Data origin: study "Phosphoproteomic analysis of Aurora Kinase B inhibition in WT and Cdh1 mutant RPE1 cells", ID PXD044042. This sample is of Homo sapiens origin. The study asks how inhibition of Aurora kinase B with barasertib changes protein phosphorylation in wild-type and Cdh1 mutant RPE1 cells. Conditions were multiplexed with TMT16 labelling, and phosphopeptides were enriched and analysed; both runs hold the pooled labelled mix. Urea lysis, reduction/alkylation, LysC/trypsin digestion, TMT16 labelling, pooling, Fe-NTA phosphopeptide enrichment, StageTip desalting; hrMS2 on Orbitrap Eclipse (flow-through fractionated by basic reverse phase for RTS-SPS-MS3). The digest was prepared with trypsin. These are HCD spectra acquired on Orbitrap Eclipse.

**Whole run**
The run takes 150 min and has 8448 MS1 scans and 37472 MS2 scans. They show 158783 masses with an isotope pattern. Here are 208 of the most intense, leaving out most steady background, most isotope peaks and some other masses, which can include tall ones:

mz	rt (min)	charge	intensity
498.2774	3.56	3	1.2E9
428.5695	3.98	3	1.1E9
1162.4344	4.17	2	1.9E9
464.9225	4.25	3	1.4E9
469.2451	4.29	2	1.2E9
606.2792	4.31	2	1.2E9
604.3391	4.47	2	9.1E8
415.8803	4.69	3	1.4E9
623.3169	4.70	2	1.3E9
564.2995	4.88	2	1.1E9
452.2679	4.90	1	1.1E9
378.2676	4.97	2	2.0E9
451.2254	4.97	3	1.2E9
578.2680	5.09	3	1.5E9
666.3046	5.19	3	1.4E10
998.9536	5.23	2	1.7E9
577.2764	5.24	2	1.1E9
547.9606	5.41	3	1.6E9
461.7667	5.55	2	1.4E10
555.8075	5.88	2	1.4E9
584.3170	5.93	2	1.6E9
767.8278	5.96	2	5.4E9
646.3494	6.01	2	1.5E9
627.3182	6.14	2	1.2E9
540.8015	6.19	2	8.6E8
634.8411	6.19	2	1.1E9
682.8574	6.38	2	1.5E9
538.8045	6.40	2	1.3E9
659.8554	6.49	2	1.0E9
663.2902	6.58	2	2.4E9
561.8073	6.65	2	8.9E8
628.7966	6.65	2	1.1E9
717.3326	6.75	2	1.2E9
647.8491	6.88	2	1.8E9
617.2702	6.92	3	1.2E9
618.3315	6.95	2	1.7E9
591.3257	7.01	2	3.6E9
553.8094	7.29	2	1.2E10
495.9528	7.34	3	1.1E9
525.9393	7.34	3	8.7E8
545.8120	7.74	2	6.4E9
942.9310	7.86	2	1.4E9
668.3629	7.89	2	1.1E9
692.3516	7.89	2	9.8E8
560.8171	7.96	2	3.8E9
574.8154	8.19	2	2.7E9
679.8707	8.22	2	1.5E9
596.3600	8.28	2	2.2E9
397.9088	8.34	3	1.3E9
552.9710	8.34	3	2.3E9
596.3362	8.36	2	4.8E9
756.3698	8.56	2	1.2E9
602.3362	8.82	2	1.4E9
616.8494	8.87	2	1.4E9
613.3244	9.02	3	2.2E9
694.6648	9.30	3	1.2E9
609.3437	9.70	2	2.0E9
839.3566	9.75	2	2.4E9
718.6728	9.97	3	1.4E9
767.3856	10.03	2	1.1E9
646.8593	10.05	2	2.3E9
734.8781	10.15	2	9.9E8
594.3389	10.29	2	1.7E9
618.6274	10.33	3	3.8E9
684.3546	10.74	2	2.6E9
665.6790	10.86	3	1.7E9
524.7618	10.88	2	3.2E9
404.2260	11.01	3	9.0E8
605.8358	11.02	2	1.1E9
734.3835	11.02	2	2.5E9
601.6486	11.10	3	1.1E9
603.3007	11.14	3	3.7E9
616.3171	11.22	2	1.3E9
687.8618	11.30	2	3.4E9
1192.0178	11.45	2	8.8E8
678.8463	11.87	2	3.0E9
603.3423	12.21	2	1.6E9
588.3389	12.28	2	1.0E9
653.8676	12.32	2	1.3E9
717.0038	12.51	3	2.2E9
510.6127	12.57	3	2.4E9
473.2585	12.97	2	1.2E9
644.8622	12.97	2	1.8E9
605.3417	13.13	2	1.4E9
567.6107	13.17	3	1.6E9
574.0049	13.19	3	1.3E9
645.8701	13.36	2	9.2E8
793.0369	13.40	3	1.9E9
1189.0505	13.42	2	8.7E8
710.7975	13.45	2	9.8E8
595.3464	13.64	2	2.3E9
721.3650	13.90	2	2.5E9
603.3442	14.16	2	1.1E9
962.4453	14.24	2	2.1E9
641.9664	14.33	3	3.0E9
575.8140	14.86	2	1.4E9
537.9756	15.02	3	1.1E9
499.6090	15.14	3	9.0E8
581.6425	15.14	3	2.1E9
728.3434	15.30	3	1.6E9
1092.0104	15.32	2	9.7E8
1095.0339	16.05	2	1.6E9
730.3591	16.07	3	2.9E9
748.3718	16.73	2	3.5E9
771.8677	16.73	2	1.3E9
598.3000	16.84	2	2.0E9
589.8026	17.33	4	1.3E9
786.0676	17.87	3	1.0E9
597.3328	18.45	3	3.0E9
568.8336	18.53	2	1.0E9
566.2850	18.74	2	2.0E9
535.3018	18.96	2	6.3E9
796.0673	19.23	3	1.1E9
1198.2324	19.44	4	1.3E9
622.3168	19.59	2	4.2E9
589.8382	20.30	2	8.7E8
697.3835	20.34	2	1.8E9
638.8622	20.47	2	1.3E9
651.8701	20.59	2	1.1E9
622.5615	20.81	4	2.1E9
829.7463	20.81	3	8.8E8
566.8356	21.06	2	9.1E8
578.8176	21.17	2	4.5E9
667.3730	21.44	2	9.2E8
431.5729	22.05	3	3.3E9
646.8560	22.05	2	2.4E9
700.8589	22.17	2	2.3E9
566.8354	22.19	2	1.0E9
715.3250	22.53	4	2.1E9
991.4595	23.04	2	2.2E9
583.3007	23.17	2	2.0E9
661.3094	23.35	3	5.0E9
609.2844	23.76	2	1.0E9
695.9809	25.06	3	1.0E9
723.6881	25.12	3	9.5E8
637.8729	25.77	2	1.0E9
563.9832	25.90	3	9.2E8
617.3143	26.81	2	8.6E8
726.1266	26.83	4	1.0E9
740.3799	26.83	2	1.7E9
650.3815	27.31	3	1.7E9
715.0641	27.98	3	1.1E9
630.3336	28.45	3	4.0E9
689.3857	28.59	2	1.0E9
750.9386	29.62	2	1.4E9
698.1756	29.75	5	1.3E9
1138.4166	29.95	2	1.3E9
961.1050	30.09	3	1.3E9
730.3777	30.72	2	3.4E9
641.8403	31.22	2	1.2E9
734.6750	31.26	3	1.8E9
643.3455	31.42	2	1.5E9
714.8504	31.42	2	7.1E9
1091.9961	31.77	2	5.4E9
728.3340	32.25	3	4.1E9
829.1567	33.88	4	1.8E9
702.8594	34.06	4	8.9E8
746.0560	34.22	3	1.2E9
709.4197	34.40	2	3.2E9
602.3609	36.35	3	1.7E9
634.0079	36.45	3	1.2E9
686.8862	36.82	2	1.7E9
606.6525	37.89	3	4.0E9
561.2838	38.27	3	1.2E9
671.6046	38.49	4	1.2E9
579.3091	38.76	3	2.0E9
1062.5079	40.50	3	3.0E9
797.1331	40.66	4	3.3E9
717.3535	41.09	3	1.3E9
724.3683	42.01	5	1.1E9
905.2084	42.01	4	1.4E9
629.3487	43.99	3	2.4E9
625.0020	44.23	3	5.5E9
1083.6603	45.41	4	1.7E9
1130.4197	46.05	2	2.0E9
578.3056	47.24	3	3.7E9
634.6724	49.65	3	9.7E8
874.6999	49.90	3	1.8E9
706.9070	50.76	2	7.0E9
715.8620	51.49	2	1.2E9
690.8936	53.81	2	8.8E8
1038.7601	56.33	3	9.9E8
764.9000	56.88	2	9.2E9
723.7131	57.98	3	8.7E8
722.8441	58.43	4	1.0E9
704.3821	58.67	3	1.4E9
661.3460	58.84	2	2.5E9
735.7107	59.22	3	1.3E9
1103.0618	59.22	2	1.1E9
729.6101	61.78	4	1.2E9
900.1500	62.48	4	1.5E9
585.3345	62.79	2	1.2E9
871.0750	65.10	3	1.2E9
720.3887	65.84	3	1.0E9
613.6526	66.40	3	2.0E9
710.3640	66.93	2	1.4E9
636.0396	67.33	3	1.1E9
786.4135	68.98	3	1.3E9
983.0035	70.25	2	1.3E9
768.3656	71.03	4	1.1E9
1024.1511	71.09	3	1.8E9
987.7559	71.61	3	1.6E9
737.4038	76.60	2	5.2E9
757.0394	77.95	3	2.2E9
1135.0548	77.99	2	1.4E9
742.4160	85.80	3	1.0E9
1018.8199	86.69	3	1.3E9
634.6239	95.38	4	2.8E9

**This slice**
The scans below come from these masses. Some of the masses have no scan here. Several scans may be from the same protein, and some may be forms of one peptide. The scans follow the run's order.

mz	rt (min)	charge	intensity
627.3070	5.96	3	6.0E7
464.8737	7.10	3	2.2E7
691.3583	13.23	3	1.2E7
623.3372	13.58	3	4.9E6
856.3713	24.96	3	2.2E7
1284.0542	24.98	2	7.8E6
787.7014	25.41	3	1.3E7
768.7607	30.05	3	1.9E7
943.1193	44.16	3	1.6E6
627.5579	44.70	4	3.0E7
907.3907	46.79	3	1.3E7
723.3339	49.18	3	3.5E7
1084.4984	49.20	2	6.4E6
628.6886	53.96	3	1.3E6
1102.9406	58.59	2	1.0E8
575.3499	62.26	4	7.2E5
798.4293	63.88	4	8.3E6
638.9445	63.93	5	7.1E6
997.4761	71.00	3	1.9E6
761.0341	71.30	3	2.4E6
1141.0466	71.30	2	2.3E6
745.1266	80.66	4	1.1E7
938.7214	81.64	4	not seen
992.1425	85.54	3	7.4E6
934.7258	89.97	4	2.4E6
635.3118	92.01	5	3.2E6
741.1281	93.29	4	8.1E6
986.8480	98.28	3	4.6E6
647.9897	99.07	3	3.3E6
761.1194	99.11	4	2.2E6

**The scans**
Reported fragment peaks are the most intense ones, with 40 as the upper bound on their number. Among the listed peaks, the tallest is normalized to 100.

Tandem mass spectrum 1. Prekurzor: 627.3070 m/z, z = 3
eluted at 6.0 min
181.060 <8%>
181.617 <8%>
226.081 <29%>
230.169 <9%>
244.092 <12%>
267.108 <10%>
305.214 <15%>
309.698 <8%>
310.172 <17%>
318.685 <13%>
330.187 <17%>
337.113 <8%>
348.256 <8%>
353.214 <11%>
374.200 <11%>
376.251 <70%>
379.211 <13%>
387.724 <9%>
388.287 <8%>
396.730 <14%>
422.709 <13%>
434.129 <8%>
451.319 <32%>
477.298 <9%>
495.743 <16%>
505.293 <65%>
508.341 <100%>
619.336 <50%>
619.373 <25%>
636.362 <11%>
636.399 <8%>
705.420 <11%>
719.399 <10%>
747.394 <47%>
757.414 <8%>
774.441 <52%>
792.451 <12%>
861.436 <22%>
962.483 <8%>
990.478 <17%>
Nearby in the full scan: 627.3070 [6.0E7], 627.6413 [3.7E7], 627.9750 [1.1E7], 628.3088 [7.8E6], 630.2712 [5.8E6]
Possible peptides:
#1 [+304.2071]-AENQNESS[+79.9663]QGK[+304.2071]	0.95
#2 [+304.2071]-AENQNES[+79.9663]SQGK[+304.2071]	0.05
Localization is not certain.
Protein: Serine/threonine-protein kinase tousled-like 1 (TLK1, Q9UKI8)
Fragment annotation under the best match:
451.319: y1
508.341: y2
636.399: y3
376.251: b1
505.293: b2
619.336: b3
747.394: b4
861.436: b5
990.478: b6
619.373: y3-17
705.420: y4-98
353.214: y4-98(2+)
792.451: y5-98
396.730: y5-98(2+)
348.256: a1
477.298: a2
719.399: a4
962.483: a6
226.081: int EN-18
244.092: int EN
305.214: tag ion

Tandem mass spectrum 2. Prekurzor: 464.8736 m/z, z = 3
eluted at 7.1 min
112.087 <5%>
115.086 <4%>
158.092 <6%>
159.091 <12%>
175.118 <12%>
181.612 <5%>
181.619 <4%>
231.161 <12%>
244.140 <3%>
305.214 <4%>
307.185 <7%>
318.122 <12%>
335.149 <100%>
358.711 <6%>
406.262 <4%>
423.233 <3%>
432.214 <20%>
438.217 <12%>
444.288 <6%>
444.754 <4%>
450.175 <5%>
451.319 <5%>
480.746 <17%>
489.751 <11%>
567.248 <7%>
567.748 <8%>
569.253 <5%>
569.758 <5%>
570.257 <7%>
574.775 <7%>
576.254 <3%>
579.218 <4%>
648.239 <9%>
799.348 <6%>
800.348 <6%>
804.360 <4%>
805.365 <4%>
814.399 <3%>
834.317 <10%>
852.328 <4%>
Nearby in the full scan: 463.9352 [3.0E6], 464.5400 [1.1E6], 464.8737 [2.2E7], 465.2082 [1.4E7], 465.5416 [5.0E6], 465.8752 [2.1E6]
Possible peptides:
#1 [+304.2071]-RWS[+79.9663]EDC[+57.0215]R	0.99
Protein: ETS domain-containing transcription factor ERF (ERF, P50548)
Fragment annotation:
175.118: y1
335.149: y2
450.175: y3
579.218: y4
231.161: b1(2+)
814.399: b3
158.092: y1-17
318.122: y2-17
648.239: y5-98
834.317: y6-98
358.711: b3-98(2+)
423.233: b4-98(2+)
480.746: b5-98(2+)
432.214: precursor-98(3+)
112.087: imm. R-17
159.091: imm. W
305.214: tag ion

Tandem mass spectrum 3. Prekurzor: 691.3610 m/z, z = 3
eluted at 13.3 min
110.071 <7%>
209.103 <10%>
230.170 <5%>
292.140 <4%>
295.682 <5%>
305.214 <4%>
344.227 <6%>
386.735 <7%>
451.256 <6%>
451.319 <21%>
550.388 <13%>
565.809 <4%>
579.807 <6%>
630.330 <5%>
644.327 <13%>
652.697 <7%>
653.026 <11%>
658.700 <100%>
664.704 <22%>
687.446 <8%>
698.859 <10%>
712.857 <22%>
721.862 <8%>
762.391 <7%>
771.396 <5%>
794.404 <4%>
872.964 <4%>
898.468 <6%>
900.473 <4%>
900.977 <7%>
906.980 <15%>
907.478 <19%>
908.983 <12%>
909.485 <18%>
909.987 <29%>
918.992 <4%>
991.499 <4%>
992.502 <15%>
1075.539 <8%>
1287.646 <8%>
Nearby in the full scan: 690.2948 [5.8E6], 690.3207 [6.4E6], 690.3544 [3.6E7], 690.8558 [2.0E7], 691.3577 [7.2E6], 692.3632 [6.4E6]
Possible peptides:
#1 [+304.2071]-ERIS[+79.9663]EQEEHVK[+304.2071]	0.99
Protein: PH and SEC7 domain-containing protein 3 (PSD3, Q9NYI0)
Fragment annotation:
451.319: y1
550.388: y2
687.446: y3
344.227: y3(2+)
295.682: b2(2+)
386.735: b4-98(2+)
451.256: b5-98(2+)
579.807: b7-98(2+)
1287.646: b8-98
644.327: b8-98(2+)
712.857: b9-98(2+)
762.391: b10-98(2+)
658.700: precursor-98(3+)
110.071: imm. H
305.214: tag ion

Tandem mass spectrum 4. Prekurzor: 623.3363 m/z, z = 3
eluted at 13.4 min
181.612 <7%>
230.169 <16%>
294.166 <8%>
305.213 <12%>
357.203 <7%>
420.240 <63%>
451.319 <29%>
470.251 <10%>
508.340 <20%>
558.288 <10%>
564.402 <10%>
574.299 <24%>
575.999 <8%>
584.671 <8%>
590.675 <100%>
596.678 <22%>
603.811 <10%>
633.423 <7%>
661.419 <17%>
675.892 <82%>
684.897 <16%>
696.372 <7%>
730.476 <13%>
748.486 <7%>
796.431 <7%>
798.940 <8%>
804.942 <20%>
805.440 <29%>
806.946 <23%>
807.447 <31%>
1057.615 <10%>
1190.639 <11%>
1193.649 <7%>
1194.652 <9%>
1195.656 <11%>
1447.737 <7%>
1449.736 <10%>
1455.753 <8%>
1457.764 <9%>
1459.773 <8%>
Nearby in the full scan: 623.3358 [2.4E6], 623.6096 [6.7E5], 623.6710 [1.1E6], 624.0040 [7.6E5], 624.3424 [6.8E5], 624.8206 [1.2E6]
Possible peptides:
#1 [+304.2071]-DHRPET[+79.9663]PSIK[+304.2071]	0.75
#2 [+304.2071]-DHRPETPS[+79.9663]IK[+304.2071]	0.20
Localization is not certain.
Protein: PH and SEC7 domain-containing protein 3 (PSD3, Q9NYI0)
Fragment annotation under the best match:
451.319: y1
564.402: y2
748.486: y4
420.240: b1
357.203: b3(2+)
470.251: b5(2+)
633.423: y3-18
730.476: y4-18
1057.615: y7-98
675.892: y9-98(2+)
696.372: b3-17
603.811: b8-98(2+)
590.675: precursor-98(3+)
294.166: int HR
305.213: tag ion

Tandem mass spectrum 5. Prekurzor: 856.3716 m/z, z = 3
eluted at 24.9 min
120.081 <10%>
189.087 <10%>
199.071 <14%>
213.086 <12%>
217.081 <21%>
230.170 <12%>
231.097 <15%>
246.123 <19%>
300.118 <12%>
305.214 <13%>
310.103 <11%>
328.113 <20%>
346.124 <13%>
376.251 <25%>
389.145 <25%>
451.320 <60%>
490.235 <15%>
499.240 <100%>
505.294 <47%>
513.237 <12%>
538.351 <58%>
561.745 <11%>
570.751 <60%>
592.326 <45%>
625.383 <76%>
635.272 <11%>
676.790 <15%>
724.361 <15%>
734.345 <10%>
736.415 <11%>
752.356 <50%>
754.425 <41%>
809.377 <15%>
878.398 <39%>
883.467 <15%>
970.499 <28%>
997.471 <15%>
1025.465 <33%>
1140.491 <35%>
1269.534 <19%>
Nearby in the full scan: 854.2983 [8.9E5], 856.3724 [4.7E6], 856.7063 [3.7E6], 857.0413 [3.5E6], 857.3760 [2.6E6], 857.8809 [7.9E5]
Possible peptides:
#1 [+304.2071]-AESC[+57.0215]GS[+79.9663]FDETESEESSK[+304.2071]	0.99
Protein: Sorting nexin-24 (SNX24, Q9Y343)
Fragment annotation:
451.320: y1
538.351: y2
625.383: y3
754.425: y4
883.467: y5
970.499: y6
376.251: b1
505.294: b2
592.326: b3
752.356: b4
809.377: b5
736.415: y4-18
734.345: b4-18
878.398: b6-98
1025.465: b7-98
1140.491: b8-98
1269.534: b9-98
724.361: a4
189.087: int ES-28
199.071: int ES-18
213.086: int ET-18
217.081: int ES
231.097: int ET
328.113: int DET-18
346.124: int DET
120.081: imm. F
305.214: tag ion

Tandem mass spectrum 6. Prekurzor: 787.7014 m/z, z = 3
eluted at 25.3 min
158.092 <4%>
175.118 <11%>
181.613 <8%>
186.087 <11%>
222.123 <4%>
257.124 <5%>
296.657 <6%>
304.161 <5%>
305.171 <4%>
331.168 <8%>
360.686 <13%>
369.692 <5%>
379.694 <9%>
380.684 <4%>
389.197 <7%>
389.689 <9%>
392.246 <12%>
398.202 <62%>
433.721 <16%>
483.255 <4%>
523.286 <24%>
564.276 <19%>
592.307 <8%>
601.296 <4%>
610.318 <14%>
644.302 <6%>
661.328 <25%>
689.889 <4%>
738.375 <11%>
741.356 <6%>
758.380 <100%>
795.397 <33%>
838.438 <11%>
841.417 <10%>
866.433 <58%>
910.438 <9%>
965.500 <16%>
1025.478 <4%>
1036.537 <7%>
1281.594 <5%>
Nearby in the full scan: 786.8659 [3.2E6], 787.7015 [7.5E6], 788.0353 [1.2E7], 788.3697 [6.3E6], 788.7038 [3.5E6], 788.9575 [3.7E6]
Possible peptides: unidentified

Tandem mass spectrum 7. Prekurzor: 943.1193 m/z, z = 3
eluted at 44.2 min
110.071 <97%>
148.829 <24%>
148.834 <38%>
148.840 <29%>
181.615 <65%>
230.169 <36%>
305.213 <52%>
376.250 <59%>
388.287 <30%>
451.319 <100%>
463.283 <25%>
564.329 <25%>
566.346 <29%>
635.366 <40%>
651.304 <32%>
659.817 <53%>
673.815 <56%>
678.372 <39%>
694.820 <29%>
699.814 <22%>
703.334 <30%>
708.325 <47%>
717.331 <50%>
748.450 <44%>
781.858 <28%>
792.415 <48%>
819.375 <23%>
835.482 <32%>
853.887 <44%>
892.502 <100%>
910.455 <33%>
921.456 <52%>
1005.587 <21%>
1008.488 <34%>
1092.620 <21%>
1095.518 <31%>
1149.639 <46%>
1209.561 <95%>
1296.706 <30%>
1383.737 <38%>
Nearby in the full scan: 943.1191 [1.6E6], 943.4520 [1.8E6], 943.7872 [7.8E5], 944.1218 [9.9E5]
Possible peptides:
#1 [+304.2071]-ASTNNESSNHSFGSLGSLS[+79.9663]DK[+304.2071]	0.99
Protein: Serine/threonine-protein kinase tousled-like 1 (TLK1, Q9UKI8)
Fragment annotation:
451.319: y1
566.346: y2
376.250: b1
463.283: b2
564.329: b3
678.372: b4
792.415: b5
921.456: b6
1008.488: b7
1095.518: b8
1209.561: b9
673.815: b10(2+)
717.331: b11(2+)
819.375: b13(2+)
635.366: y3-98
748.450: y4-98
835.482: y5-98
892.502: y6-98
1005.587: y7-98
1092.620: y8-98
1149.639: y9-98
1296.706: y10-98
1383.737: y11-98
708.325: b11-18(2+)
781.858: b12-18(2+)
853.887: b14-18(2+)
910.455: precursor-98(3+)
110.071: imm. H
305.213: tag ion

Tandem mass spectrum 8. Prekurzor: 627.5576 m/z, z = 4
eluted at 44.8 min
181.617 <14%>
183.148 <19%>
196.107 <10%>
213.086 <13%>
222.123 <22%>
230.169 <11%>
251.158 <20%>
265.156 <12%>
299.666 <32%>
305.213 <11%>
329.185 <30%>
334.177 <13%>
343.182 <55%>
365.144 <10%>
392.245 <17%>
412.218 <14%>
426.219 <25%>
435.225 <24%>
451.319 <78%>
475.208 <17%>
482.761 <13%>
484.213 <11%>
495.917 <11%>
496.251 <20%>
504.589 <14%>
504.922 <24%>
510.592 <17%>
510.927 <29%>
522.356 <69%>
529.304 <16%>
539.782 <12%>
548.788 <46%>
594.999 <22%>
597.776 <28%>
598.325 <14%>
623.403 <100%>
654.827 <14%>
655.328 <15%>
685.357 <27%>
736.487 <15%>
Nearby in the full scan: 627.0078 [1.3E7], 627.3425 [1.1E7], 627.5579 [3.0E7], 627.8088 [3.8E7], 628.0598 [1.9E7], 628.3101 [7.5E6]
Possible peptides:
#1 [+304.2071]-SHS[+79.9663]SPSLNPDTS[+79.9663]PITAK[+304.2071]	0.60
#2 [+304.2071]-SHSS[+79.9663]PSLNPDTS[+79.9663]PITAK[+304.2071]	0.25
#3 [+304.2071]-SHS[+79.9663]SPSLNPDT[+79.9663]SPITAK[+304.2071]	0.10
Localization is not certain.
Protein: PH and SEC7 domain-containing protein 3 (PSD3, Q9NYI0)
Fragment annotation under the best match:
451.319: y1
522.356: y2
623.403: y3
736.487: y4
392.245: b1
529.304: b2
265.156: b2(2+)
484.213: b6(2+)
597.776: b8(2+)
598.325: b3-98
299.666: b3-98(2+)
685.357: b4-98
343.182: b4-98(2+)
435.225: b6-98(2+)
475.208: b6-18(2+)
548.788: b8-98(2+)
654.827: b10-98(2+)
213.086: int PD
412.218: int PSLN
305.213: tag ion
655.328: b10-98(2+) isotope

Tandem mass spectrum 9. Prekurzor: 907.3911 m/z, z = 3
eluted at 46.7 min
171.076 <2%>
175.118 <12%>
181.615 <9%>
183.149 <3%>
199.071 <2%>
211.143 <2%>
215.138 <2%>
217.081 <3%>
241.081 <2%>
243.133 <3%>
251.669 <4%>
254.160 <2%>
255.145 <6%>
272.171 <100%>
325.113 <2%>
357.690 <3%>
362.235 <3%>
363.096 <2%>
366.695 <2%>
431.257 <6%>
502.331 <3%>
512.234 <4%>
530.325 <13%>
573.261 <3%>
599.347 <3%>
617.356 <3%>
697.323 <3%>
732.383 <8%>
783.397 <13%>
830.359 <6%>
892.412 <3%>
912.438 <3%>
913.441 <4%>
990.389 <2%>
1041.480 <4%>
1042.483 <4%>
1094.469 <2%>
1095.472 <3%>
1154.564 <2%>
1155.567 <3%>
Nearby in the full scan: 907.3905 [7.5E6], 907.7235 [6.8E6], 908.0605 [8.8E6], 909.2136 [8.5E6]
Possible peptides:
#1 [+304.2071]-GS[+79.9663]VSDC[+57.0215]SDGTSELEEPLGEDPR	0.99
Protein: ETS domain-containing transcription factor ERF (ERF, P50548)
Fragment annotation:
175.118: y1
272.171: y2
573.261: y5
783.397: y7
912.438: y8
1041.480: y9
1154.564: y10
362.235: b1
830.359: b5
990.389: b6
254.160: y2-18
255.145: y2-17
512.234: y9-18(2+)
431.257: b2-98
530.325: b3-98
617.356: b4-98
697.323: b4-18
732.383: b5-98
892.412: b6-98
1094.469: b8-98
183.149: int PL-28
199.071: int SE-18
211.143: int PL
215.138: int EL-28
217.081: int SE
243.133: int EL
363.096: int SDC[+57.0215]
1042.483: y9 isotope
1155.567: y10 isotope

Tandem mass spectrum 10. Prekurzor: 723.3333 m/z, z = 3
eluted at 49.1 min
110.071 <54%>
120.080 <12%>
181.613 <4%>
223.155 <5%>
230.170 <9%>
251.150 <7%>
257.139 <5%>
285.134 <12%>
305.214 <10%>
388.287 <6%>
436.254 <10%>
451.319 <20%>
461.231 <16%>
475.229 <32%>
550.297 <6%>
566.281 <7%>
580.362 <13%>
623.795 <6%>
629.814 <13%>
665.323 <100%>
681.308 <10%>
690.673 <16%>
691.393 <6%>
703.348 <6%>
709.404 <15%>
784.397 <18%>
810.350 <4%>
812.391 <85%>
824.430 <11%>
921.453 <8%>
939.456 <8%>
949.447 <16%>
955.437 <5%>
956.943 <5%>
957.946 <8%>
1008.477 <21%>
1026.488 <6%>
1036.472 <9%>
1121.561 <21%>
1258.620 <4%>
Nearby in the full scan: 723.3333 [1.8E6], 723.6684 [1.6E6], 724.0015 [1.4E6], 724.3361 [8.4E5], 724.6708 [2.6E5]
Possible peptides:
#1 [+304.2071]-MNDFHIS[+79.9663]DDEEK[+304.2071]	0.99
Protein: Microtubule-associated protein 9 (MAP9, Q49MG5)
Fragment annotation:
451.319: y1
580.362: y2
709.404: y3
824.430: y4
939.456: y5
436.254: b1
550.297: b2
665.323: b3
812.391: b4
949.447: b5
475.229: b5(2+)
691.393: y3-18
921.453: y5-18
461.231: y5-18(2+)
1008.477: y6-98
1121.561: y7-98
1258.620: y8-98
629.814: y8-98(2+)
703.348: y9-98(2+)
566.281: b7-98(2+)
623.795: b8-98(2+)
681.308: b9-98(2+)
810.350: b11-98(2+)
784.397: a4
690.673: precursor-98(3+)
223.155: int HI-28
251.150: int HI
257.139: int FH-28
285.134: int FH
110.071: imm. H
120.080: imm. F
305.214: tag ion

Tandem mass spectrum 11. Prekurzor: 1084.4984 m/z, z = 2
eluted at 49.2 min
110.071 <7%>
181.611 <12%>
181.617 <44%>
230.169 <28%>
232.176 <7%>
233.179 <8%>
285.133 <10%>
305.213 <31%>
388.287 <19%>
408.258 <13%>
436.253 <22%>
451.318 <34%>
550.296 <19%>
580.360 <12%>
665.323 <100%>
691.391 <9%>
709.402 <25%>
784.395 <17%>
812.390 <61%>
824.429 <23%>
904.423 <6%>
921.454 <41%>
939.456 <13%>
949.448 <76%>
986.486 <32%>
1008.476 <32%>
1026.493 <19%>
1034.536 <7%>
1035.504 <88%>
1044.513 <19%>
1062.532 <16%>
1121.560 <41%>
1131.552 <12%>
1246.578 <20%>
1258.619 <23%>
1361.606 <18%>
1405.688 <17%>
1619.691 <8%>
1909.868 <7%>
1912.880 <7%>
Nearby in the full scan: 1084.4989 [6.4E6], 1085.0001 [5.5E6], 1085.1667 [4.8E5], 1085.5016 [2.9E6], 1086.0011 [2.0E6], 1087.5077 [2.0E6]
The same neutral mass as scan 10, at another charge and at about the same time. Recurring here: scan 10's b3, b4, b5, y1, y2, y3, y4 and y5.
Possible peptides:
#1 [+304.2071]-MNDFHIS[+79.9663]DDEEK[+304.2071]	0.99
Protein: Microtubule-associated protein 9 (MAP9, Q49MG5)
Fragment annotation:
451.318: y1
580.360: y2
709.402: y3
824.429: y4
939.456: y5
436.253: b1
550.296: b2
665.323: b3
812.390: b4
949.448: b5
1062.532: b6
691.391: y3-18
921.454: y5-18
1008.476: y6-98
1121.560: y7-98
1258.619: y8-98
1405.688: y9-98
1044.513: b6-18
1131.552: b7-98
1246.578: b8-98
1361.606: b9-98
1619.691: b11-98
408.258: a1
784.395: a4
1034.536: a6
1035.504: precursor-98(2+)
285.133: int FH
110.071: imm. H
305.213: tag ion

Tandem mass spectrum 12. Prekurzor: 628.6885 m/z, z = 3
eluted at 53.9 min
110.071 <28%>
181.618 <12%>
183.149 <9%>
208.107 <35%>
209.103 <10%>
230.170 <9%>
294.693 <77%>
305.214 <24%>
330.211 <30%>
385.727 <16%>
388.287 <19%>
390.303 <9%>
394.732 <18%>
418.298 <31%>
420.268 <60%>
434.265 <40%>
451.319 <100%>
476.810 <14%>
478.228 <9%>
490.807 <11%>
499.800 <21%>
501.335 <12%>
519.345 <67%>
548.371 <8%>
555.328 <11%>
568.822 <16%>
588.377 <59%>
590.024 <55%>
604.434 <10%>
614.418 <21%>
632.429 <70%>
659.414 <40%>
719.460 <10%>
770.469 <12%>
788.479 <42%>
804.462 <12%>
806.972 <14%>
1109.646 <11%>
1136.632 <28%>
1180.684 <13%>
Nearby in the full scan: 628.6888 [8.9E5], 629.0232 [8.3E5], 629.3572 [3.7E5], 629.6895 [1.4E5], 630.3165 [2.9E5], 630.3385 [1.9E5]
Possible peptides:
#1 [+304.2071]-LTISS[+79.9663]PLEAHK[+304.2071]	0.98
Protein: Splicing factor 3B subunit 3 (SF3B3, Q15393)
Fragment annotation:
451.319: y1
588.377: y2
294.693: y2(2+)
659.414: y3
330.211: y3(2+)
394.732: y4(2+)
499.800: y6(2+)
418.298: b1
519.345: b2
632.429: b3
719.460: b4
385.727: y4-18(2+)
501.335: b2-18
614.418: b3-18
788.479: b5-98
390.303: a1
604.434: a3
209.103: int AH
110.071: imm. H
305.214: tag ion

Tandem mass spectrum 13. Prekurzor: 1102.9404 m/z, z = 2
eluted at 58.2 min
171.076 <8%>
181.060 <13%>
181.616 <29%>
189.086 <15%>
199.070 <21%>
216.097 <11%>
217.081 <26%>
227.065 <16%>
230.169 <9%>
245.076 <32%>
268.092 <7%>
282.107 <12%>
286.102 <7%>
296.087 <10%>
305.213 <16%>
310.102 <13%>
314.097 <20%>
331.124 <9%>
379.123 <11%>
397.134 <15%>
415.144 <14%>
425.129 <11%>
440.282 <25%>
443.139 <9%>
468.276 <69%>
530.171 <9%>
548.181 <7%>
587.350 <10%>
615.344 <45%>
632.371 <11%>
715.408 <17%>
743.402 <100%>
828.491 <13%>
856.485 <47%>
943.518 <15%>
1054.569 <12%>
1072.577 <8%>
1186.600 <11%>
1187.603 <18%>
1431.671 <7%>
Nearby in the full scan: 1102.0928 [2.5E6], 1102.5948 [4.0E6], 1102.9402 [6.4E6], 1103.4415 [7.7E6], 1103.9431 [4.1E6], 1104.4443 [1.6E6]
Possible peptides:
#1 [+304.2071]-YFQISQDEDES[+79.9663]ESED	0.55
#2 [+304.2071]-YFQISQDEDESES[+79.9663]ED	0.45
Localization is not certain.
Protein: Ribosomal protein eL22-like (RPL22L1, Q6P5R6)
Fragment annotation under the best match:
468.276: b1
615.344: b2
743.402: b3
856.485: b4
943.518: b5
1186.600: b7
245.076: y2-18
548.181: y5-98
440.282: a1
587.350: a2
715.408: a3
828.491: a4
189.086: int ES-28
199.070: int ES-18
216.097: int SQ
217.081: int ES
331.124: int SQD
305.213: tag ion

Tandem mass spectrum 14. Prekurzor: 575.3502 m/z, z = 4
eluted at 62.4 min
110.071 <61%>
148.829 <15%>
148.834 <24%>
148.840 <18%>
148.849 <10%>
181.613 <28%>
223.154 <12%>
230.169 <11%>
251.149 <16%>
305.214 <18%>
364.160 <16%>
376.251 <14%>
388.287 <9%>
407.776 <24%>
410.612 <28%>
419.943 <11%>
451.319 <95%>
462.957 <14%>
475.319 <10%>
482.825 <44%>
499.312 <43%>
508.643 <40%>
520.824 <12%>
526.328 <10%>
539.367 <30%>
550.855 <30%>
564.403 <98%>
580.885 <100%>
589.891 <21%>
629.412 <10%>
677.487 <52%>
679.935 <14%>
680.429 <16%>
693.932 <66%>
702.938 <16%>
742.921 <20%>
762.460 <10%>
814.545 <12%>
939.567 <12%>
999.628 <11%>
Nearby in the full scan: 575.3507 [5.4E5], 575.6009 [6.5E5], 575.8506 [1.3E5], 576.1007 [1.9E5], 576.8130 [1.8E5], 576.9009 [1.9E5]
Possible peptides:
#1 [+304.2071]-AVGK[+304.2071]LT[+79.9663]PEHLIK[+304.2071]	0.99
Protein: E1A-binding protein p400 (EP400, Q96L91)
Fragment annotation:
451.319: y1
564.403: y2
677.487: y3
814.545: y4
407.776: y4(2+)
520.824: y6(2+)
376.251: b1
475.319: b2
482.825: b4(2+)
539.367: b5(2+)
742.921: b8(2+)
580.885: b6-98(2+)
629.412: b7-98(2+)
693.932: b8-98(2+)
762.460: b9-98(2+)
550.855: precursor-98(4+)
223.154: int HL-28
251.149: int HL
364.160: int PEH
110.071: imm. H
305.214: tag ion

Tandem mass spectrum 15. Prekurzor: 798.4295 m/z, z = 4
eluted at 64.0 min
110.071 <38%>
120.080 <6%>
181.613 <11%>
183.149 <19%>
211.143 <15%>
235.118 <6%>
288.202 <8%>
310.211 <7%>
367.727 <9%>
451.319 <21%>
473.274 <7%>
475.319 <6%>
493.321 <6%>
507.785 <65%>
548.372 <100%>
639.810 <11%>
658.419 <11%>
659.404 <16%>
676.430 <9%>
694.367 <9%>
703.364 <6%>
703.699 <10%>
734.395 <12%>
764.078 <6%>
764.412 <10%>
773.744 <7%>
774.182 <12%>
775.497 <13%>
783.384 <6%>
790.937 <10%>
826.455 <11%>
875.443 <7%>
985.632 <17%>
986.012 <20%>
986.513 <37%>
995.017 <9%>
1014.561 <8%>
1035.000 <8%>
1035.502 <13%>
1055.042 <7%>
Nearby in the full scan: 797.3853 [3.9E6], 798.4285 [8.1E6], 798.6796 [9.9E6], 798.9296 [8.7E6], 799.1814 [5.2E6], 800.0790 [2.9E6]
Possible peptides:
#1 [+304.2071]-SSVRPNS[+79.9663]PSPTALAFGDHPIVQPK[+304.2071]	0.95
Protein: Serine/threonine-protein kinase tousled-like 1 (TLK1, Q9UKI8)
Fragment annotation:
451.319: y1
548.372: y2
676.430: y3
775.497: y4
985.632: y6
493.321: y6(2+)
367.727: b4(2+)
473.274: b6(2+)
783.384: b12(2+)
875.443: b14(2+)
1035.000: b17(2+)
658.419: y3-18
659.404: y3-17
1014.561: b7-98
507.785: b7-98(2+)
639.810: b9-18(2+)
734.395: b12-98(2+)
790.937: b13-98(2+)
826.455: b14-98(2+)
986.012: b17-98(2+)
183.149: int PI-28
211.143: int PI
235.118: int HP
310.211: int PIV
110.071: imm. H
120.080: imm. F
986.513: b17-98(2+) isotope
1035.502: b17(2+) isotope

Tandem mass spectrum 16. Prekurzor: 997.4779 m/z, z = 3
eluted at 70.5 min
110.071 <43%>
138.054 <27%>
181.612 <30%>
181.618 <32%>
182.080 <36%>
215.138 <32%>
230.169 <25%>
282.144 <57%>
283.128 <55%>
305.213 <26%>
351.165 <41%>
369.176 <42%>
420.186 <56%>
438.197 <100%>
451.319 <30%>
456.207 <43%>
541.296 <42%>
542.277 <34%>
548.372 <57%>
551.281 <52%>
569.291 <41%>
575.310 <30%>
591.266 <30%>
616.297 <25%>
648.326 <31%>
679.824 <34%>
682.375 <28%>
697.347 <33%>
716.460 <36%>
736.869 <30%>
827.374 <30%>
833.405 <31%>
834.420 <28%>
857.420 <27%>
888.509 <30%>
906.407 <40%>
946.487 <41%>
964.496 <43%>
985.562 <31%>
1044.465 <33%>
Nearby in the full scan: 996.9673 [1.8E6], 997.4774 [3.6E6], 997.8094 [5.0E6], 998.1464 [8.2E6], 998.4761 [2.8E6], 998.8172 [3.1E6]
Possible peptides:
#1 [+304.2071]-SNS[+79.9663]SGNLHM[+15.9949]AGLTASPTPPSSSIITY	0.40
#2 [+304.2071]-S[+79.9663]NSSGNLHM[+15.9949]AGLTASPTPPSSSIITY	0.25
#3 [+304.2071]-SNSS[+79.9663]GNLHM[+15.9949]AGLTASPTPPSSSIITY	0.25
Localization is not certain.
Protein: Serine/threonine-protein kinase tousled-like 1 (TLK1, Q9UKI8)
Fragment annotation under the best match:
182.080: y1
283.128: y2
964.496: y9
1044.465: b7
591.266: b8(2+)
575.310: b3-98
833.405: b6-98
946.487: b7-98
542.277: b8-98(2+)
679.824: b11-98(2+)
282.144: int PPS
369.176: int PPSS
456.207: int PPSSS
569.291: int PPSSSI
110.071: imm. H
305.213: tag ion

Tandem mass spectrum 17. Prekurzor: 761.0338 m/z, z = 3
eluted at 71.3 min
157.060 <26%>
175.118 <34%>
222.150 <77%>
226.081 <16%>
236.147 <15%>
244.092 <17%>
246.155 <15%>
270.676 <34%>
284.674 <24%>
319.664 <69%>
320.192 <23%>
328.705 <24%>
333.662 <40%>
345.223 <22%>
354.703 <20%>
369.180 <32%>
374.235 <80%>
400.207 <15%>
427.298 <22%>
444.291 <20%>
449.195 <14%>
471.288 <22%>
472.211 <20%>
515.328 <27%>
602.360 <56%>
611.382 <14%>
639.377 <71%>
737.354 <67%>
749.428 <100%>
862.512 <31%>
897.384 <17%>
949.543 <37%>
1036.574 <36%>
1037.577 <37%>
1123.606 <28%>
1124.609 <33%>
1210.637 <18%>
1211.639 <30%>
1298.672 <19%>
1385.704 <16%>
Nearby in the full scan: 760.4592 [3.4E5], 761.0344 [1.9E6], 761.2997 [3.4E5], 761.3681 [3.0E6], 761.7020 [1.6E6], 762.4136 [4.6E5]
Possible peptides:
#1 [+304.2071]-S[+79.9663]PPAC[+57.0215]SSSSSSLFSAVVAR	0.99
Protein: ETS domain-containing transcription factor ERF (ERF, P50548)
Fragment annotation:
175.118: y1
246.155: y2
345.223: y3
444.291: y4
515.328: y5
602.360: y6
749.428: y7
862.512: y8
949.543: y9
1036.574: y10
1123.606: y11
1210.637: y12
472.211: b1
737.354: b4
897.384: b5
471.288: b2-98
639.377: b4-98
1037.577: y10 isotope
1124.609: y11 isotope

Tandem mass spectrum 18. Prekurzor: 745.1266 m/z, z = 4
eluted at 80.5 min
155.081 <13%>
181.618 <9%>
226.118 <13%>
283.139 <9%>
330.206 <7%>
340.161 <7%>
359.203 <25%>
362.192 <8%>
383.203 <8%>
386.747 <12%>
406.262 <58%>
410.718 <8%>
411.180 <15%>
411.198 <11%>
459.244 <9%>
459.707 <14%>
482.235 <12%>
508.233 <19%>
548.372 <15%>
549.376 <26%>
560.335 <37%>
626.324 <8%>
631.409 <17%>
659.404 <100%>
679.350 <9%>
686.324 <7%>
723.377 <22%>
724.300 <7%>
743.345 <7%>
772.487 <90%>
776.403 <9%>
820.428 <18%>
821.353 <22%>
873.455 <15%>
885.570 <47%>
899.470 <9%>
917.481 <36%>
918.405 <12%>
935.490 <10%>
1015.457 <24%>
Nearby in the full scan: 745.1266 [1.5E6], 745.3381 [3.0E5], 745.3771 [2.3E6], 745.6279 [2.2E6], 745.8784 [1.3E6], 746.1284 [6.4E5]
Possible peptides:
#1 [+304.2071]-TPGVLLPGAGGAAGFGM[+15.9949]TSPPPPTS[+79.9663]PSR	0.80
#2 [+304.2071]-TPGVLLPGAGGAAGFGM[+15.9949]TSPPPPT[+79.9663]SPSR	0.05
Localization is not certain.
Protein: E1A-binding protein p400 (EP400, Q96L91) (or a close relative)
Fragment annotation under the best match:
359.203: y3
724.300: y6
821.353: y7
411.180: y7(2+)
918.405: y8
459.707: y8(2+)
1015.457: y9
508.233: y9(2+)
406.262: b1
560.335: b3
659.404: b4
772.487: b5
885.570: b6
626.324: y6-98
723.377: y7-98
362.192: y7-98(2+)
820.428: y8-98
410.718: y8-98(2+)
917.481: y9-98
459.244: y9-98(2+)
631.409: a4
155.081: int PG
226.118: int PGA
283.139: int PGAG
340.161: int PGAGG
411.198: int PGAGGA

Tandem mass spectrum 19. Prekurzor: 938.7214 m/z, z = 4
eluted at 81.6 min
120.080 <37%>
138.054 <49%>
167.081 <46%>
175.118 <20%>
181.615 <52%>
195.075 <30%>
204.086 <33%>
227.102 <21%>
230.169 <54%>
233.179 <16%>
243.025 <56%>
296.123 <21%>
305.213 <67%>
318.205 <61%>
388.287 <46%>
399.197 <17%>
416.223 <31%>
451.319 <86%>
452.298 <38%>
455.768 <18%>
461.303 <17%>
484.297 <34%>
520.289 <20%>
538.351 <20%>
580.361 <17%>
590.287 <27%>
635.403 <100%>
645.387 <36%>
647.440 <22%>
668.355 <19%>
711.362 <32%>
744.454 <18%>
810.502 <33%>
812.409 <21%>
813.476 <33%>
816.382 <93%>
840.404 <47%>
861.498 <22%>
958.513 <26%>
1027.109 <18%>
Possible peptides:
#1 [+304.2071]-M[+15.9949]K[+304.2071]T[+79.9663]PADTGFAFPDWAYK[+304.2071]PESSPGSR	0.85
#2 none of these	0.15
Protein: ETS domain-containing transcription factor ERF (ERF, P50548)
Fragment annotation:
175.118: y1
416.223: y4
590.287: y6
816.382: y8
840.404: y20(3+)
399.197: y4-17
484.297: b3-98(2+)
120.080: imm. F
305.213: tag ion

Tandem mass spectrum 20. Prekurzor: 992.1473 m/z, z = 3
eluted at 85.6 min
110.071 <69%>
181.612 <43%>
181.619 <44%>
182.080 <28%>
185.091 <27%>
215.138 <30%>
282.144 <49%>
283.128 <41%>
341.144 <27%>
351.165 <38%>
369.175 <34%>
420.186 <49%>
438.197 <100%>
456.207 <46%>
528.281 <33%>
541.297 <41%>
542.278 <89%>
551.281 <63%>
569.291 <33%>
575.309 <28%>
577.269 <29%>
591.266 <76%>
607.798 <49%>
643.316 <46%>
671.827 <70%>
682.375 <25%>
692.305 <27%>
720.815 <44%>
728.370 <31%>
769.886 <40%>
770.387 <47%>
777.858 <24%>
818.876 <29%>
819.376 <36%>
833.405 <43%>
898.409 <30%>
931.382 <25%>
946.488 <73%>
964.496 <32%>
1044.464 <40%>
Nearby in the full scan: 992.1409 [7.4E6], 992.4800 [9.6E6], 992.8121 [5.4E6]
Possible peptides:
#1 [+304.2071]-S[+79.9663]NSSGNLHMAGLTASPTPPSSSIITY	0.35
#2 [+304.2071]-SNS[+79.9663]SGNLHMAGLTASPTPPSSSIITY	0.35
#3 [+304.2071]-SNSS[+79.9663]GNLHMAGLTASPTPPSSSIITY	0.20
Localization is not certain.
Protein: Serine/threonine-protein kinase tousled-like 1 (TLK1, Q9UKI8)
Fragment annotation under the best match:
182.080: y1
283.128: y2
770.387: y7
964.496: y9
931.382: b6
1044.464: b7
591.266: b8(2+)
692.305: b10(2+)
720.815: b11(2+)
575.309: b3-98
833.405: b6-98
946.488: b7-98
542.278: b8-98(2+)
607.798: b9-98(2+)
643.316: b10-98(2+)
671.827: b11-98(2+)
728.370: b12-98(2+)
818.876: b13-18(2+)
898.409: b15-17(2+)
185.091: int SP
215.138: int LT
282.144: int PPS
369.175: int PPSS
456.207: int PPSSS
569.291: int PPSSSI
110.071: imm. H
819.376: b13-18(2+) isotope

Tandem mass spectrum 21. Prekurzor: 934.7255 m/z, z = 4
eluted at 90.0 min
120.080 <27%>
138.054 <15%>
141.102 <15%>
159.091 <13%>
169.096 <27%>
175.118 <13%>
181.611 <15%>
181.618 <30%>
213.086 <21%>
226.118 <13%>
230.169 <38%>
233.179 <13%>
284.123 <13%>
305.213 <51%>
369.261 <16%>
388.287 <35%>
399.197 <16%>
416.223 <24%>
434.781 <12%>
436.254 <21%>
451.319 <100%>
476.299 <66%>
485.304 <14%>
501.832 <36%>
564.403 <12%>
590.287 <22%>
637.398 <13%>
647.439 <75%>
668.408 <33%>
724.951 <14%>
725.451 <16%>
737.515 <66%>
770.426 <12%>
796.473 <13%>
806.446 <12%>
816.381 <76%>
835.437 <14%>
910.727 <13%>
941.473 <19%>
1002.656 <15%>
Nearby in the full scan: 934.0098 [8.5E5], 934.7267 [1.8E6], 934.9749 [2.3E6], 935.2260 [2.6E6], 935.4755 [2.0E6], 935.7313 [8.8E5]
Against scan 19, this peptide measures about 15.98 Da lighter. Recurring here: scan 19's y1, y4, y6 and y8.
Possible peptides:
#1 [+304.2071]-MK[+304.2071]T[+79.9663]PADTGFAFPDWAYK[+304.2071]PESSPGSR	0.75
#2 [+304.2071]-MK[+304.2071]TPADT[+79.9663]GFAFPDWAYK[+304.2071]PESSPGSR	0.10
Localization is not certain.
Protein: ETS domain-containing transcription factor ERF (ERF, P50548)
Fragment annotation under the best match:
175.118: y1
416.223: y4
590.287: y6
816.381: y8
436.254: b1
434.781: b2(2+)
399.197: y4-17
476.299: b3-98(2+)
770.426: b9-98(2+)
284.123: int PAD
120.080: imm. F
159.091: imm. W
305.213: tag ion

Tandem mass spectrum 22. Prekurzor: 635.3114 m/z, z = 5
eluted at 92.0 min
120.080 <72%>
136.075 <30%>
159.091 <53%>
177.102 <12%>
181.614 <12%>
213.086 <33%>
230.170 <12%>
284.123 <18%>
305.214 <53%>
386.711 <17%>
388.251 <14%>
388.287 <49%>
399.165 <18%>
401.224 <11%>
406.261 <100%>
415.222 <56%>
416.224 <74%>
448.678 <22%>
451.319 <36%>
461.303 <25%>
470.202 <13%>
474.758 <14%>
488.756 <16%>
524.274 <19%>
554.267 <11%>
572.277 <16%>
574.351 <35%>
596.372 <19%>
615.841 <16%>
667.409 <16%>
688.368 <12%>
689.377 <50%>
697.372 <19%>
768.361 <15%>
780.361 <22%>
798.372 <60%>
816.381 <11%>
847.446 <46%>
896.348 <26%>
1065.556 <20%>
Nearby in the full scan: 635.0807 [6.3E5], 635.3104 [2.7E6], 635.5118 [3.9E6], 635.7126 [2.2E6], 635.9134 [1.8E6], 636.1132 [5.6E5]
Possible peptides:
#1 [+304.2071]-TPADTGFAFPDWAYK[+304.2071]PESS[+79.9663]PGSR	0.70
#2 [+304.2071]-TPADTGFAFPDWAYK[+304.2071]PES[+79.9663]SPGSR	0.20
Localization is not certain.
Protein: ETS domain-containing transcription factor ERF (ERF, P50548)
Fragment annotation under the best match:
416.224: y4
896.348: y8
448.678: y8(2+)
406.261: b1
574.351: b3
689.377: b4
847.446: b6
1065.556: b8
572.277: y6-98
798.372: y8-98
615.841: y9-98(2+)
697.372: y10-98(2+)
213.086: int PD
284.123: int PAD
399.165: int PDW
470.202: int PDWA
596.372: int YK[+304.2071]
667.409: int AYK[+304.2071]
120.080: imm. F
136.075: imm. Y
159.091: imm. W
305.214: tag ion

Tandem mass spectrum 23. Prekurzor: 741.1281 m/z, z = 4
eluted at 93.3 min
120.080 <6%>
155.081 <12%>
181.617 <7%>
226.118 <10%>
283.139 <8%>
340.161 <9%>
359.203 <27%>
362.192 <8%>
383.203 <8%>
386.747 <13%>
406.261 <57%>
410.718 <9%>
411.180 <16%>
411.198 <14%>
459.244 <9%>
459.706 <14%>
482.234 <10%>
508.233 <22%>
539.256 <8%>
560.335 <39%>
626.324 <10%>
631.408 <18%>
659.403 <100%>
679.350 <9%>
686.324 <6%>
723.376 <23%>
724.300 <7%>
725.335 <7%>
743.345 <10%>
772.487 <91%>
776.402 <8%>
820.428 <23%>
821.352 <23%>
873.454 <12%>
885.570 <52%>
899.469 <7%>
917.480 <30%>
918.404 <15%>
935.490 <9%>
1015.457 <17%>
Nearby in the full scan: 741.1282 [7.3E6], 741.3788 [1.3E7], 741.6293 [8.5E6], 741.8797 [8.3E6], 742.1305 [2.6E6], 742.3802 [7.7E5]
Possible peptides:
#1 [+304.2071]-TPGVLLPGAGGAAGFGMTSPPPPTS[+79.9663]PSR	0.80
#2 [+304.2071]-TPGVLLPGAGGAAGFGMTSPPPPT[+79.9663]SPSR	0.05
Localization is not certain.
Protein: E1A-binding protein p400 (EP400, Q96L91) (or a close relative)
Fragment annotation under the best match:
359.203: y3
724.300: y6
821.352: y7
411.180: y7(2+)
918.404: y8
459.706: y8(2+)
1015.457: y9
508.233: y9(2+)
406.261: b1
560.335: b3
659.403: b4
772.487: b5
885.570: b6
626.324: y6-98
723.376: y7-98
362.192: y7-98(2+)
820.428: y8-98
410.718: y8-98(2+)
917.480: y9-98
459.244: y9-98(2+)
631.408: a4
155.081: int PG
226.118: int PGA
283.139: int PGAG
340.161: int PGAGG
411.198: int PGAGGA
120.080: imm. F

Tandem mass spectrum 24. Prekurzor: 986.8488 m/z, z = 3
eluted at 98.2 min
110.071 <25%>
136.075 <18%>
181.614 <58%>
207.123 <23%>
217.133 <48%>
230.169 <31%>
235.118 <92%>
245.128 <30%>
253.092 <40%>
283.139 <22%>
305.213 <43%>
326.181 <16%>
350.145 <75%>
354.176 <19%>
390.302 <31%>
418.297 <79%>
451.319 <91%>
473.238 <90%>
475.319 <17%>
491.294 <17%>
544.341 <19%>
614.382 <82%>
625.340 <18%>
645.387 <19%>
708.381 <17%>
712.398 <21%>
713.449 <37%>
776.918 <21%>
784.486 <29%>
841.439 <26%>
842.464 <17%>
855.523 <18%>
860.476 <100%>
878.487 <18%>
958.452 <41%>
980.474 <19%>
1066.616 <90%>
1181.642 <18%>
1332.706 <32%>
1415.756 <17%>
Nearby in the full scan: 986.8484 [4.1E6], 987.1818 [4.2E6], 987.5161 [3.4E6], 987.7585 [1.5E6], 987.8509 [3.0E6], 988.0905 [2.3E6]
Possible peptides:
#1 [+304.2071]-IGS[+79.9663]TTNPFLDIPHDPNAAVYK[+304.2071]	0.75
#2 [+304.2071]-IGST[+79.9663]TNPFLDIPHDPNAAVYK[+304.2071]	0.15
#3 [+304.2071]-IGSTT[+79.9663]NPFLDIPHDPNAAVYK[+304.2071]	0.10
Localization is not certain.
Protein: PH and SEC7 domain-containing protein 3 (PSD3, Q9NYI0)
Fragment annotation under the best match:
451.319: y1
614.382: y2
713.449: y3
784.486: y4
855.523: y5
1066.616: y7
1181.642: y8
1415.756: y10
708.381: y10(2+)
418.297: b1
475.319: b2
958.452: b6
544.341: b3-98
645.387: b4-98
860.476: b6-98
1332.706: b10-98
390.302: a1
207.123: int PH-28
217.133: int PF-28
235.118: int PH
245.128: int PF
253.092: int HD
283.139: int PNA
350.145: int PHD
354.176: int PNAA
473.238: int PFLD
110.071: imm. H
136.075: imm. Y
305.213: tag ion

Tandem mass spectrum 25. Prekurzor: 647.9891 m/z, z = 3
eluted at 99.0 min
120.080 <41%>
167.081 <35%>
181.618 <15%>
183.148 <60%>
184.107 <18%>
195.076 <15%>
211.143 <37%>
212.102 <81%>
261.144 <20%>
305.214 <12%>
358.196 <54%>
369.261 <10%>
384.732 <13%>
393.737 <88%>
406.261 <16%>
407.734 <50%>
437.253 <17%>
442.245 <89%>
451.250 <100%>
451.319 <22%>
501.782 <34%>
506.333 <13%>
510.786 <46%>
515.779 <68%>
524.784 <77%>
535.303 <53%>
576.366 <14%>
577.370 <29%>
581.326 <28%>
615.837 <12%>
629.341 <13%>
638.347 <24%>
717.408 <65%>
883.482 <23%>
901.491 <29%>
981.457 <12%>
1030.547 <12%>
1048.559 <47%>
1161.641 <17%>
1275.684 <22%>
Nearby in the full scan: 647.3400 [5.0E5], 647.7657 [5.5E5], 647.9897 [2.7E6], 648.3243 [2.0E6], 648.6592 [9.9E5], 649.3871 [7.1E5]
Possible peptides: no reliable match

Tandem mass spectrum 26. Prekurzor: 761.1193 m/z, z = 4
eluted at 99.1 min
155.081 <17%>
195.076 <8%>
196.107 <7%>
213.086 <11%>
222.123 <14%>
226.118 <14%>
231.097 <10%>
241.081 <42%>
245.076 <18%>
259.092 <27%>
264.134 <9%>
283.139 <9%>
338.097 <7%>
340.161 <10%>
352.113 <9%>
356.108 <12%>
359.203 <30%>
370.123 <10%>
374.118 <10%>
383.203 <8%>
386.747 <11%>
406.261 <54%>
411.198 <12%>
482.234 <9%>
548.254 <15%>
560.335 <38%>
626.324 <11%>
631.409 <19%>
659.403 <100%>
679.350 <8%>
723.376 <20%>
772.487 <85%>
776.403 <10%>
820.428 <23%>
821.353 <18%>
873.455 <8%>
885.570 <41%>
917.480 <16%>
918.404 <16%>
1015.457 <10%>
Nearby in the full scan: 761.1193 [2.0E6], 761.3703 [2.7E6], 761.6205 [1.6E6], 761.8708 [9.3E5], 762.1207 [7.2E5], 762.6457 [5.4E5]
Possible peptides:
#1 [+304.2071]-TPGVLLPGAGGAAGFGMTS[+79.9663]PPPPTS[+79.9663]PSR	0.70
#2 [+304.2071]-TPGVLLPGAGGAAGFGMT[+79.9663]SPPPPTS[+79.9663]PSR	0.10
#3 [+304.2071]-TPGVLLPGAGGAAGFGMTS[+79.9663]PPPPT[+79.9663]SPSR	0.10
Localization is not certain.
Protein: E1A-binding protein p400 (EP400, Q96L91) (or a close relative)
Fragment annotation under the best match:
359.203: y3
821.353: y7
918.404: y8
1015.457: y9
406.261: b1
560.335: b3
659.403: b4
772.487: b5
885.570: b6
626.324: y6-98
723.376: y7-98
820.428: y8-98
917.480: y9-98
631.409: a4
155.081: int PG
226.118: int PGA
283.139: int PGAG
340.161: int PGAGG
411.198: int PGAGGA

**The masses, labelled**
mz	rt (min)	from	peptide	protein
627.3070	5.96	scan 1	[+304.2071]-AENQNESS[+79.9663]QGK[+304.2071] (site uncertain)	TLK1
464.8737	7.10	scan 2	[+304.2071]-RWS[+79.9663]EDC[+57.0215]R	ERF
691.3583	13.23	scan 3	[+304.2071]-ERIS[+79.9663]EQEEHVK[+304.2071]	PSD3
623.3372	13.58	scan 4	[+304.2071]-DHRPET[+79.9663]PSIK[+304.2071] (site uncertain)	PSD3
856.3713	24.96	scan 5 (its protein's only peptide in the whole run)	[+304.2071]-AESC[+57.0215]GS[+79.9663]FDETESEESSK[+304.2071]	SNX24 (rests on one peptide)
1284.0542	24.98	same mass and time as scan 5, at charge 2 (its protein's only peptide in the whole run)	[+304.2071]-AESC[+57.0215]GS[+79.9663]FDETESEESSK[+304.2071]	SNX24 (rests on one peptide)
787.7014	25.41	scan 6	no label	-
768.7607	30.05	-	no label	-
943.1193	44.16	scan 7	[+304.2071]-ASTNNESSNHSFGSLGSLS[+79.9663]DK[+304.2071]	TLK1
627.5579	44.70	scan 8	[+304.2071]-SHS[+79.9663]SPSLNPDTS[+79.9663]PITAK[+304.2071] (site uncertain)	PSD3
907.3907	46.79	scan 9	[+304.2071]-GS[+79.9663]VSDC[+57.0215]SDGTSELEEPLGEDPR	ERF
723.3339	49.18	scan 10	[+304.2071]-MNDFHIS[+79.9663]DDEEK[+304.2071]	MAP9
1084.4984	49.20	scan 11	[+304.2071]-MNDFHIS[+79.9663]DDEEK[+304.2071]	MAP9
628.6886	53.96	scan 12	[+304.2071]-LTISS[+79.9663]PLEAHK[+304.2071]	SF3B3
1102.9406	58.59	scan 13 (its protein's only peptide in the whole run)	[+304.2071]-YFQISQDEDES[+79.9663]ESED (site uncertain)	RPL22L1 (rests on one peptide)
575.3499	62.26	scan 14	[+304.2071]-AVGK[+304.2071]LT[+79.9663]PEHLIK[+304.2071]	EP400
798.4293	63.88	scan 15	[+304.2071]-SSVRPNS[+79.9663]PSPTALAFGDHPIVQPK[+304.2071]	TLK1
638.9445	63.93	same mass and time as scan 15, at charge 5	[+304.2071]-SSVRPNS[+79.9663]PSPTALAFGDHPIVQPK[+304.2071]	TLK1
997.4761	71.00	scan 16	[+304.2071]-SNS[+79.9663]SGNLHM[+15.9949]AGLTASPTPPSSSIITY (site uncertain)	TLK1
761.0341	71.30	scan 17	[+304.2071]-S[+79.9663]PPAC[+57.0215]SSSSSSLFSAVVAR	ERF
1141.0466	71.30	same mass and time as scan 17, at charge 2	[+304.2071]-S[+79.9663]PPAC[+57.0215]SSSSSSLFSAVVAR	ERF
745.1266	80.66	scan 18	[+304.2071]-TPGVLLPGAGGAAGFGM[+15.9949]TSPPPPTS[+79.9663]PSR (site uncertain)	EP400 (or a close relative)
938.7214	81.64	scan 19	[+304.2071]-M[+15.9949]K[+304.2071]T[+79.9663]PADTGFAFPDWAYK[+304.2071]PESSPGSR	ERF
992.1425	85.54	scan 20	[+304.2071]-S[+79.9663]NSSGNLHMAGLTASPTPPSSSIITY (site uncertain)	TLK1
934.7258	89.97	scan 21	[+304.2071]-MK[+304.2071]T[+79.9663]PADTGFAFPDWAYK[+304.2071]PESSPGSR (site uncertain)	ERF
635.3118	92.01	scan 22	[+304.2071]-TPADTGFAFPDWAYK[+304.2071]PESS[+79.9663]PGSR (site uncertain)	ERF
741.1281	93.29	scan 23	[+304.2071]-TPGVLLPGAGGAAGFGMTSPPPPTS[+79.9663]PSR (site uncertain)	EP400 (or a close relative)
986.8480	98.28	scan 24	[+304.2071]-IGS[+79.9663]TTNPFLDIPHDPNAAVYK[+304.2071] (site uncertain)	PSD3
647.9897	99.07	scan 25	no label	-
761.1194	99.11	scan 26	[+304.2071]-TPGVLLPGAGGAAGFGMTS[+79.9663]PPPPTS[+79.9663]PSR (site uncertain)	EP400 (or a close relative)

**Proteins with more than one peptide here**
- Scans 1, 7, 15, 16 and 20: 4 peptides of Serine/threonine-protein kinase tousled-like 1 (TLK1, Q9UKI8). These scans cover residues 87-107, 127-137, 182-205 and 741-766 of its 766 residues.
- Scans 2, 9, 17, 19, 21 and 22: 5 peptides of ETS domain-containing transcription factor ERF (ERF, P50548). These scans cover residues 1-25, 161-179, 184-205 and 487-493 of its 548 residues.
- Scans 3, 4, 8 and 24: 4 peptides of PH and SEC7 domain-containing protein 3 (PSD3, Q9NYI0). These scans cover residues 412-422, 768-788, 1009-1025 and 1035-1044 of its 1048 residues.
- Scans 14, 18, 23 and 26: 2 peptides of E1A-binding protein p400 (EP400, Q96L91). These scans cover residues 297-324 and 2808-2819 of its 3159 residues. 1 of the peptides could also come from a close relative.